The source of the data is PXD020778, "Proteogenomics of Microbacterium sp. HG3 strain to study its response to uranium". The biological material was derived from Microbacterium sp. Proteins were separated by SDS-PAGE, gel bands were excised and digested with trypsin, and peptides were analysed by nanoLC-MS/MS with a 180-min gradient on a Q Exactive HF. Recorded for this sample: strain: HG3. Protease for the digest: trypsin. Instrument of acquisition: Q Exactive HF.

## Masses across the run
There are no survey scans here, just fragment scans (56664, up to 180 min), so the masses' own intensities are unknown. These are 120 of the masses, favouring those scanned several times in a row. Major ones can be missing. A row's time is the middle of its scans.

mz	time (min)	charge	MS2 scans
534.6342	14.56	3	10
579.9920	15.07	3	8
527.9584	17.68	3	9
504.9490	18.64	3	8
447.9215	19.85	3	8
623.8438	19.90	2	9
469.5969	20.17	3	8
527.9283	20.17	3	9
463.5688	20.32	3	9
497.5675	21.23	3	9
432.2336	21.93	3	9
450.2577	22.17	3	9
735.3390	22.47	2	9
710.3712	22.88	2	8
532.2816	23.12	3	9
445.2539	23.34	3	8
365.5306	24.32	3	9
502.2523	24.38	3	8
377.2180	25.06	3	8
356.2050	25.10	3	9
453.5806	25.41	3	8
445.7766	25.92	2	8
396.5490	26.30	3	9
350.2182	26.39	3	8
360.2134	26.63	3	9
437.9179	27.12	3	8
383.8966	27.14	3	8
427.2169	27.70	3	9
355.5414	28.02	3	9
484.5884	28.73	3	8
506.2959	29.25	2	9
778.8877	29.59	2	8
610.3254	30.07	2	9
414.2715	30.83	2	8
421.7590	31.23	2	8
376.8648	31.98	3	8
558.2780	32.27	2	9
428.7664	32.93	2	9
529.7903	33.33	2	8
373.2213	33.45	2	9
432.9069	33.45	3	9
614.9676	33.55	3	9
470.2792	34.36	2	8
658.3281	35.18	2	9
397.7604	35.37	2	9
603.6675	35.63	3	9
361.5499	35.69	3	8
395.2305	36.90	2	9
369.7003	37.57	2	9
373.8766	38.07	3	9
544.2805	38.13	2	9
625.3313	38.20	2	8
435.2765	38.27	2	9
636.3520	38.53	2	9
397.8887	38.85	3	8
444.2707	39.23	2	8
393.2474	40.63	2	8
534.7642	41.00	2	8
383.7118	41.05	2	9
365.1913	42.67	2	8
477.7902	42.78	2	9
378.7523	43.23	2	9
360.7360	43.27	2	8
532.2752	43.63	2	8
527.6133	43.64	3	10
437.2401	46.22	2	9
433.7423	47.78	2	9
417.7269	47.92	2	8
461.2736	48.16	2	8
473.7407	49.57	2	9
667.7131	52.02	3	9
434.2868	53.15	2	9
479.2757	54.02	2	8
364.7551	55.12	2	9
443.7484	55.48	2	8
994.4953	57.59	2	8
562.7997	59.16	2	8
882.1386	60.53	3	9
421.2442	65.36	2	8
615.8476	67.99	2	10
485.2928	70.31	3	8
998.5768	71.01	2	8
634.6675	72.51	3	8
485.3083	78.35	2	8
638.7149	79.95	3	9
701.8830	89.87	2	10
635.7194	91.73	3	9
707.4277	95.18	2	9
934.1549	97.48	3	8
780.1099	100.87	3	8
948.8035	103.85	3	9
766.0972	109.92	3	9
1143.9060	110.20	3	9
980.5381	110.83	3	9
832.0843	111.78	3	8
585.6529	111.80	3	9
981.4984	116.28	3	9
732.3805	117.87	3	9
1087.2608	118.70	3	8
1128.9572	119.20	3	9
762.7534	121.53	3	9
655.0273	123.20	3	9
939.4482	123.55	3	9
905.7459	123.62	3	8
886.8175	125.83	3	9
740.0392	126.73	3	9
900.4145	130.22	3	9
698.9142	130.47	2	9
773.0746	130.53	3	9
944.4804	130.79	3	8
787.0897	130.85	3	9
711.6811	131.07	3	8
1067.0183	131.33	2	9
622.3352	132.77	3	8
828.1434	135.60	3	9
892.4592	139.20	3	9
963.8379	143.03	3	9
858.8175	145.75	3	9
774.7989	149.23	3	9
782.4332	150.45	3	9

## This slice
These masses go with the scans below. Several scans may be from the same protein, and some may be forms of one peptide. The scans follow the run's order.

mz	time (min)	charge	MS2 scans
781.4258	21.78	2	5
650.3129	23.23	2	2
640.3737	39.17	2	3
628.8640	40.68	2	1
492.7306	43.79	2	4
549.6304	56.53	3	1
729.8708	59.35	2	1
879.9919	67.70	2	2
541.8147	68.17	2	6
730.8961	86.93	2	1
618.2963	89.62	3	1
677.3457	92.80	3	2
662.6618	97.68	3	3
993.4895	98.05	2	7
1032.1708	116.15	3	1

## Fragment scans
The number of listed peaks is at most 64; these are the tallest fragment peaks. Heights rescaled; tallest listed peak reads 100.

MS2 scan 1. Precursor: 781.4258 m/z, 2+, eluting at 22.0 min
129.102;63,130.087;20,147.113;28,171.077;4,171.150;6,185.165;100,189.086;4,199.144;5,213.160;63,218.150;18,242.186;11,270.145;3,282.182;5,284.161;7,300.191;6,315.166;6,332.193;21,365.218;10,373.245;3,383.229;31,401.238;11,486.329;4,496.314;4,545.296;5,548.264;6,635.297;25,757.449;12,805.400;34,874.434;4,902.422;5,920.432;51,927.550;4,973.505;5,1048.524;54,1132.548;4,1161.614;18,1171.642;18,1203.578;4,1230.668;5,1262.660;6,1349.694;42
Annotated peaks:
129.102,y1-H2O
130.087,y1-NH3
147.113,y1
171.077,internal ST-H2O
185.165,a2
189.086,internal ST
213.160,b2
218.150,y2
242.186,internal LK
282.182,b3-H2O
300.191,b3
315.166,y3-NH3
332.193,y3
373.245,a4
383.229,b4-H2O
401.238,b4
496.314,b5-H2O
548.264,y5
635.297,y6
757.449,b7
805.400,y8
902.422,y9-H2O
920.432,y9
927.550,b9
1048.524,y10
1161.614,y11
1230.668,b12
1262.660,y12
1349.694,y13
Ranked matches:
* IVSTLKDGISSENAK - 0.50
* IVSTIKDGISSENAK - 0.50
Protein: YajQ family cyclic di-GMP-binding protein (NMQ05_14680, A0ACD4B4C5, Microbacterium maritypicum)

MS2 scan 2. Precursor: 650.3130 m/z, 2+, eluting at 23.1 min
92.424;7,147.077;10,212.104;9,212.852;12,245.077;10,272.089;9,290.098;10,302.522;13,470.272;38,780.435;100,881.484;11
Annotated peaks:
147.077,a2
212.104,internal PN
245.077,internal DE
272.089,b3-H2O
290.098,b3
470.272,y4
780.435,y7
881.484,y8
Ranked matches:
* SSDETPNVPTPR - 0.90
Protein: Thioredoxin-like fold domain-containing protein (MLI01_05460, A0A4Y4B1L0, Microbacterium maritypicum)

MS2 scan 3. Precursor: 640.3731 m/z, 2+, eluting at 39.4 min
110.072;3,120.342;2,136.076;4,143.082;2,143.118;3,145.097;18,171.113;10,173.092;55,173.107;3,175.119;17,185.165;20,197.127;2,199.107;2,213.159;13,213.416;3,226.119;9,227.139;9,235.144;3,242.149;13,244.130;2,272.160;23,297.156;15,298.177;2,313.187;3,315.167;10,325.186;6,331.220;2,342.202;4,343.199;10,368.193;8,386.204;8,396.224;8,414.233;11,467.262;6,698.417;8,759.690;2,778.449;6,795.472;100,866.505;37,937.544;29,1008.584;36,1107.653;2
Annotated peaks:
143.082,internal AA
143.118,internal AV-CO
145.097,a2
171.113,internal AV
173.092,b2
175.119,y1
197.127,internal PV
242.149,internal AVA
272.160,b3
313.187,internal AVAA
325.186,b4-H2O
343.199,b4
386.204,y3-NH3
396.224,b5-H2O
414.233,b5
467.262,b6-H2O
698.417,y6
778.449,b9
795.472,y7
866.505,y8
937.544,y9
1008.584,y10
1107.653,y11
Ranked matches:
* TAVAAAPPVVVER - 0.99

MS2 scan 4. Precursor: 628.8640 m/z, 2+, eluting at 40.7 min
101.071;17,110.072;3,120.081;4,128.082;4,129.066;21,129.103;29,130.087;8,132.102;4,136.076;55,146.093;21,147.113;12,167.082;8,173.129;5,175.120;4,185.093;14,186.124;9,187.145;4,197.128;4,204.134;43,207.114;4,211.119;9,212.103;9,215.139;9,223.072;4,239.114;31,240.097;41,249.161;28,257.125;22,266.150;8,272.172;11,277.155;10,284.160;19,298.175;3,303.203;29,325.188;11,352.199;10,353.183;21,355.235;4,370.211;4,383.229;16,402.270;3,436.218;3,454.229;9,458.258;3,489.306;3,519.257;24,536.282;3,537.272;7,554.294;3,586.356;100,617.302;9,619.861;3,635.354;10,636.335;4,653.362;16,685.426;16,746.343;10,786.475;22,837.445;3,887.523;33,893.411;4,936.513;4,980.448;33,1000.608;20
Annotated peaks:
101.071,a1
129.103,y1-H2O
130.087,y1-NH3
147.113,y1
167.082,internal PS-H2O
185.093,internal PS
186.124,y2-H2O
187.145,internal LT-CO
197.128,internal VP
204.134,y2
215.139,internal LT
239.114,b2-H2O
240.097,b2-NH3
257.125,b2
266.150,internal VPS-H2O
284.160,internal VPS
298.175,internal TVP
303.203,y3
352.199,b3-H2O
353.183,b3-NH3
370.211,b3
383.229,internal VPSV
402.270,y4
454.229,b4-NH3
489.306,y5
554.294,b5-H2O
586.356,y6
619.861,precursor-H2O(2+)
653.362,b6-H2O
685.426,y7
786.475,y8
837.445,b8-H2O
887.523,y9
936.513,b9-H2O
1000.608,y10
Ranked matches:
* QQLTTVPSVVGK - 0.99
Apparently also in the isolation window: YLSFEGENAAR [z=2] - y1 175.120, b2 277.155, y6 617.302, y7 746.343, y8 893.411, y9 980.448

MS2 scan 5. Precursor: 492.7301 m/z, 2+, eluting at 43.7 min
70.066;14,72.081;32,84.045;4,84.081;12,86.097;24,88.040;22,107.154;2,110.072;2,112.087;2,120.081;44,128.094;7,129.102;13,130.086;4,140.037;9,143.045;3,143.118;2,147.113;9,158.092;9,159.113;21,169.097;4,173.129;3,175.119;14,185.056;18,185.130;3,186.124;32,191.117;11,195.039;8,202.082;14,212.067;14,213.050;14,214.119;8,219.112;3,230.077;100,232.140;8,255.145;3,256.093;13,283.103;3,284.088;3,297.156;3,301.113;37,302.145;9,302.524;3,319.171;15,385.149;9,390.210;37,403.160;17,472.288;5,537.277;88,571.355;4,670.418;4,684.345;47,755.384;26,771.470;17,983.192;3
Annotated peaks:
88.040,a1
112.087,Imm-R-NH3
120.081,Imm-F
158.092,y1-NH3
175.119,y1
191.117,internal AF-CO
202.082,a2
212.067,b2-H2O
213.050,b2-NH3
219.112,internal AF
230.077,b2
232.140,y2
283.103,b3-H2O
284.088,b3-NH3
301.113,b3
302.145,y3-NH3
319.171,y3
390.210,y4
537.277,y5
684.345,y6
755.384,y7
Ranked matches:
* DNAFFASGR - 0.99

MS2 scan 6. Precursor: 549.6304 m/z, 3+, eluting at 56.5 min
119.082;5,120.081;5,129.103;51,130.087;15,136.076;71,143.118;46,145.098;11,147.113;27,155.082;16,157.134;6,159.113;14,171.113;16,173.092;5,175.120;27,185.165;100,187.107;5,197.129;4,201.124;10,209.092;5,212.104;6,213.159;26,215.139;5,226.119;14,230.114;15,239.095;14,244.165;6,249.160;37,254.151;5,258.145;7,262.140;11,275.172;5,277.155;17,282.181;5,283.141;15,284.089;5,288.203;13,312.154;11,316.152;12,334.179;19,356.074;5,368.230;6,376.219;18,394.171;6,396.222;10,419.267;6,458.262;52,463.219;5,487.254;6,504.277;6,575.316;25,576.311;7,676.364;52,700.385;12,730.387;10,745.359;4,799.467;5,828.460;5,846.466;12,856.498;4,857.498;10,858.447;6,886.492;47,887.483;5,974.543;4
Annotated peaks:
129.103,y1-H2O
130.087,y1-NH3
136.076,Imm-Y
147.113,y1
226.119,internal PGA
249.160,a2
258.145,y2-NH3
275.172,y2
277.155,b2
283.141,internal PGAG
334.179,b3
376.219,y3
396.222,internal PGAGL
463.219,internal YGIE
487.254,y4-NH3
504.277,y4
575.316,y5
576.311,b5
676.364,y6
730.387,b7
828.460,y8-H2O
846.466,y8
858.447,b9
974.543,y10
Ranked matches:
* IYGIEPGAGLTAQTQK - 0.99
Protein: Glycine betaine ABC transporter substrate-binding protein (F6W70_16165, A0AAD3WZC9, Microbacterium maritypicum)

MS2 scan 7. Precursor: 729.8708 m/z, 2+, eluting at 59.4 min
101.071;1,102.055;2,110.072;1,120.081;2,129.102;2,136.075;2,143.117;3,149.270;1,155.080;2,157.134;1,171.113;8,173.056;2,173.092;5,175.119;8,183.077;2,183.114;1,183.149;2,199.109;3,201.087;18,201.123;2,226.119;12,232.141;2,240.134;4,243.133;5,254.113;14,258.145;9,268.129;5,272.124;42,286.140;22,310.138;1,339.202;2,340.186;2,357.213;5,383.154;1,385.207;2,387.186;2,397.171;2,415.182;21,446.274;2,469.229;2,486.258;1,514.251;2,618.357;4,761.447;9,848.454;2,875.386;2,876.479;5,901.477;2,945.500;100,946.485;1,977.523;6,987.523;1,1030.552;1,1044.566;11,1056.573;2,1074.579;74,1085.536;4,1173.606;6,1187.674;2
Annotated peaks:
102.055,Imm-E
143.117,internal GL-CO
155.080,internal TA-H2O
171.113,internal GL
173.056,b2
173.092,internal TA
175.119,y1
199.109,internal PT
243.133,internal LE
258.145,a3
268.129,b3-H2O
286.140,b3
387.186,a4
397.171,b4-H2O
415.182,b4
486.258,a5
514.251,b5
618.357,y6
848.454,y8
945.500,y9
1044.566,y10
1173.606,y11
Ranked matches:
* DGLEVPTETGITAR - 0.90
Apparently also in the isolation window: EAALPTDTTITIGR [z=2] - b2 201.087, y2 232.141, b3 272.124, b4 385.207, y4 446.274, y7 761.447, y8 876.479, y9 977.523, y10 1074.579

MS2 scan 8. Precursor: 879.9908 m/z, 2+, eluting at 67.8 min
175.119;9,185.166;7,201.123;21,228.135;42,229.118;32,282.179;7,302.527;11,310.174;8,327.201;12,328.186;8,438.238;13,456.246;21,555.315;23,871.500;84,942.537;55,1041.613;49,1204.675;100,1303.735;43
Annotated peaks:
175.119,y1
201.123,a2
228.135,internal VQ
229.118,b2
310.174,b3-H2O
327.201,internal VVQ
328.186,b3
438.238,b4-H2O
456.246,b4
555.315,b5
871.500,y8
942.537,y9
1041.613,y10
1204.675,y11
1303.735,y12
Ranked matches:
* EVVQVYVAPATSIVQR - 0.99

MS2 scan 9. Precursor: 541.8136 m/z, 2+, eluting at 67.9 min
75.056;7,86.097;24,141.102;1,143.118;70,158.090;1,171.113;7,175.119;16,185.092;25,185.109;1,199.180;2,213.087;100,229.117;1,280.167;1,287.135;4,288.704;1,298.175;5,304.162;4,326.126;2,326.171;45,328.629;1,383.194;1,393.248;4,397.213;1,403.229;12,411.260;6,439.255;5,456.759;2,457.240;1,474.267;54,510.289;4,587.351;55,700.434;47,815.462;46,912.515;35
Annotated peaks:
86.097,Imm-L/I
143.118,a2
158.090,y1-NH3
171.113,b2
175.119,y1
185.092,internal PD-CO
213.087,internal PD
229.117,internal DI
287.135,y2-NH3
304.162,y2
326.171,internal IPD
383.194,b4
403.229,y3
439.255,internal IPDI
456.759,y8(2+)
457.240,y4-NH3
474.267,y4
510.289,internal PDIIA
587.351,y5
700.434,y6
815.462,y7
912.515,y8
Ranked matches:
* GIPDIIAVER - 0.99
Protein: Ketol-acid reductoisomerase (ilvC, A0ACD4B1R5, Microbacterium maritypicum)

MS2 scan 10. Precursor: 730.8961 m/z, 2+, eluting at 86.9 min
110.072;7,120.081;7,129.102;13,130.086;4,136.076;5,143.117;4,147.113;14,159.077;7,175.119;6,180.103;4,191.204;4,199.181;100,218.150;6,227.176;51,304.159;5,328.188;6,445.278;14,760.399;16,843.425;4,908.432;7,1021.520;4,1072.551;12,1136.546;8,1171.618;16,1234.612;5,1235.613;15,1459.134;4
Annotated peaks:
129.102,y1-H2O
130.086,y1-NH3
147.113,y1
199.181,a2
218.150,y2
227.176,b2
328.188,internal IVD
445.278,y5
760.399,y7
1234.612,y11
Ranked matches:
* LIVDLM[+15.9949]WEGGIAK - 0.90
Protein: Ketol-acid reductoisomerase (ilvC, A0ACD4B1R5, Microbacterium maritypicum)

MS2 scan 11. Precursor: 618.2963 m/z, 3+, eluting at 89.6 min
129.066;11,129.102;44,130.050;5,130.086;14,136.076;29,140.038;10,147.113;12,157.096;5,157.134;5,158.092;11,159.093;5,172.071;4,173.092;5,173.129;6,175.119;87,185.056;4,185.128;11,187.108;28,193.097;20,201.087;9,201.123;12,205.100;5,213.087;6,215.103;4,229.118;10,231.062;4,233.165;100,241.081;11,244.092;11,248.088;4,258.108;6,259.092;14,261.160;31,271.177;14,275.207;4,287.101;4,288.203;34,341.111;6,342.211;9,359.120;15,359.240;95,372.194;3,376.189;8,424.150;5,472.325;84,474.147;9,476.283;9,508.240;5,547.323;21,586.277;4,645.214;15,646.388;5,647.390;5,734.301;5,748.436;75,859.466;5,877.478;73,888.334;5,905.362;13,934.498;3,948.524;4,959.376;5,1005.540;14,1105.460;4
Annotated peaks:
129.066,internal GA
157.134,internal LA-CO
158.092,y1-NH3
172.071,internal NG
173.092,internal AE-CO
175.119,y1
185.128,internal LA
201.087,internal AE
201.123,internal ID-CO
229.118,internal ID
231.062,internal DD
233.165,a2
241.081,internal EE-H2O
244.092,internal DQ
258.108,internal GAE
259.092,internal EE
261.160,b2
271.177,y2-NH3
287.101,internal DNG
288.203,y2
342.211,y3-NH3
359.120,internal DDQ
359.240,y3
376.189,b3
472.325,y4
474.147,internal DDQD
734.301,b6
748.436,y6
859.466,y7-H2O
877.478,y7
888.334,b8-NH3
905.362,b8
948.524,y8
959.376,b9-NH3
1005.540,y9
Ranked matches:
* FIDDQDNGAEEFLALR - 0.99
Protein: Ketol-acid reductoisomerase (ilvC, A0ACD4B1R5, Microbacterium maritypicum)

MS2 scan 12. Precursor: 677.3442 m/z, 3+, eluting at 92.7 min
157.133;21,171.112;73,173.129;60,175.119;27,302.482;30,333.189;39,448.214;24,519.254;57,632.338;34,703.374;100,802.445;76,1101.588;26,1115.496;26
Annotated peaks:
171.112,b2
175.119,y1
333.189,y3
448.214,y4
519.254,y5
632.338,y6
703.374,y7
802.445,y8
1101.588,y11
1115.496,b11
Ranked matches:
* IGSANMAFHDAIVALADSAR - 0.99
Protein: GntR family transcriptional regulator (PWF71_02215, A0AAJ5VC51, Microbacterium maritypicum)

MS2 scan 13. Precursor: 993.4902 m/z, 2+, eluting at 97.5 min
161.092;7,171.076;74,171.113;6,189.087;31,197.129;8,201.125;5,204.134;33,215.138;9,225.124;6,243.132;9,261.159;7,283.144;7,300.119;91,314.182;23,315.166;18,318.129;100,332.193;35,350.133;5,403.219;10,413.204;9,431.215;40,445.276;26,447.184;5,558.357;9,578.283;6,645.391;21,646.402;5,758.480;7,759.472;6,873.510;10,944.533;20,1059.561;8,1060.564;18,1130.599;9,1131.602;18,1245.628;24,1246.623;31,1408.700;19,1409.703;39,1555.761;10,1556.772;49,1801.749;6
Annotated peaks:
161.092,a2
171.076,b2-H2O
189.087,b2
201.125,internal LS
204.134,y2
215.138,internal EI-CO
225.124,internal EI-H2O
243.132,internal EI
261.159,internal IF
300.119,b3-H2O
314.182,y3-H2O
315.166,y3-NH3
318.129,b3
332.193,y3
350.133,internal YDA
403.219,a4
413.204,b4-H2O
431.215,b4
445.276,y4
558.357,y5
578.283,b5
645.391,y6
758.480,y7
873.510,y8
944.533,y9
1059.561,y10
1130.599,y11
1245.628,y12
1246.623,y12 iso1
1408.700,y13
1555.761,y14
Ranked matches:
* STEIFYDADADLSLIQGK - 0.99
Protein: Ketol-acid reductoisomerase (ilvC, A0ACD4B1R5, Microbacterium maritypicum)

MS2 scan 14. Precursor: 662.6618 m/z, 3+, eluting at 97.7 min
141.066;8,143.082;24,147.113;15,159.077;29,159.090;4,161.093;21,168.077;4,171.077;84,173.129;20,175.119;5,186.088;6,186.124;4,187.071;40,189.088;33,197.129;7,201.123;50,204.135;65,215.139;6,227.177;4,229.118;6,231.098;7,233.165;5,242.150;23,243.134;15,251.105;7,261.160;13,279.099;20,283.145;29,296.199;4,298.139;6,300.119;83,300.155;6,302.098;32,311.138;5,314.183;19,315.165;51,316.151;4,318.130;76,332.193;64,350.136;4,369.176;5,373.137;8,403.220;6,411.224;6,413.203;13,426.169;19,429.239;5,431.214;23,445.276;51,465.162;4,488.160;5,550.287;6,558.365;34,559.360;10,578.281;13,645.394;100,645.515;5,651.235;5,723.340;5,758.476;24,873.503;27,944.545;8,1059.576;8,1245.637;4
The same neutral mass as scan 13, at another charge and at about the same time. Shared peaks include scan 13's y4, y5, y6, y7, y8, y9, y10 and y12.
Annotated peaks:
147.113,y1
159.077,internal DA-CO
161.093,a2
171.077,b2-H2O
173.129,internal LS-CO
186.088,internal QG
186.124,y2-H2O
187.071,internal DA
189.088,b2
201.123,internal LS
204.135,y2
215.139,internal EI-CO
227.177,internal LI
229.118,internal DL
231.098,internal TE
233.165,internal IF-CO
242.150,internal IQ
243.134,internal EI
251.105,internal YD-CO
261.160,internal IF
279.099,internal YD
283.145,internal FY-CO
298.139,internal DLS-H2O
300.119,b3-H2O
300.155,internal ADL
302.098,internal DAD
311.138,internal FY
314.183,y3-H2O
315.165,y3-NH3
316.151,internal DLS
318.130,b3
332.193,y3
350.136,internal YDA
373.137,internal DADA
403.220,a4
413.203,b4-H2O
426.169,internal FYD
431.214,b4
445.276,y4
465.162,internal YDAD
550.287,a5
558.365,y5
578.281,b5
645.394,y6
723.340,b6-H2O
758.476,y7
873.503,y8
944.545,y9
1059.576,y10
1245.637,y12
Ranked matches:
* STEIFYDADADLSLIQGK - 0.99
Protein: Ketol-acid reductoisomerase (ilvC, A0ACD4B1R5, Microbacterium maritypicum)

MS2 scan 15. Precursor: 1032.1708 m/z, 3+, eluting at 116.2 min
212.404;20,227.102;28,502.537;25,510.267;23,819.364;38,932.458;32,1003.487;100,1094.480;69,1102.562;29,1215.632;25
Annotated peaks:
227.102,internal PE
819.364,y7
932.458,y8
1003.487,y9
1094.480,b11
1102.562,y10
1215.632,y11
Ranked matches:
* HAVDAGEVEADPEVLAFELVALNEEANSR - 0.60

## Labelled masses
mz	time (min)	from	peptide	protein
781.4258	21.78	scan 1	IVSTLKDGISSENAK (I or L uncertain)	YajQ family cyclic di-GMP-binding protein (A0ACD4B4C5)
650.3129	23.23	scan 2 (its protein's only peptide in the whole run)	SSDETPNVPTPR	Thioredoxin-like fold domain-containing protein (A0A4Y4B1L0) (rests on one peptide)
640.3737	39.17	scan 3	TAVAAAPPVVVER	-
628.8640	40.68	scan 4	QQLTTVPSVVGK	-
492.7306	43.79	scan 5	DNAFFASGR	-
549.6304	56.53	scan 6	IYGIEPGAGLTAQTQK	Glycine betaine ABC transporter substrate-binding protein (A0AAD3WZC9)
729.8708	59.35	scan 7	DGLEVPTETGITAR	-
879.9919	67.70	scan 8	EVVQVYVAPATSIVQR	-
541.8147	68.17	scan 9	GIPDIIAVER	ilvC
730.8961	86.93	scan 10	LIVDLM[+15.9949]WEGGIAK	ilvC
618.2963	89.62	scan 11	FIDDQDNGAEEFLALR	ilvC
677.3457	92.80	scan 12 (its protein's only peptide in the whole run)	IGSANMAFHDAIVALADSAR	GntR family transcriptional regulator (A0AAJ5VC51) (rests on one peptide)
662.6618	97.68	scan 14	STEIFYDADADLSLIQGK	ilvC
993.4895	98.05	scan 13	STEIFYDADADLSLIQGK	ilvC
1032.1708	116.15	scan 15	HAVDAGEVEADPEVLAFELVALNEEANSR (uncertain)	-

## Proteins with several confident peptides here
- Scans 9, 10, 11, 13 and 14: 4 peptides of Ketol-acid reductoisomerase (ilvC, A0ACD4B1R5, Microbacterium maritypicum). These scans cover residues 2-19, 147-156, 235-247 and 292-307 of its 342 residues.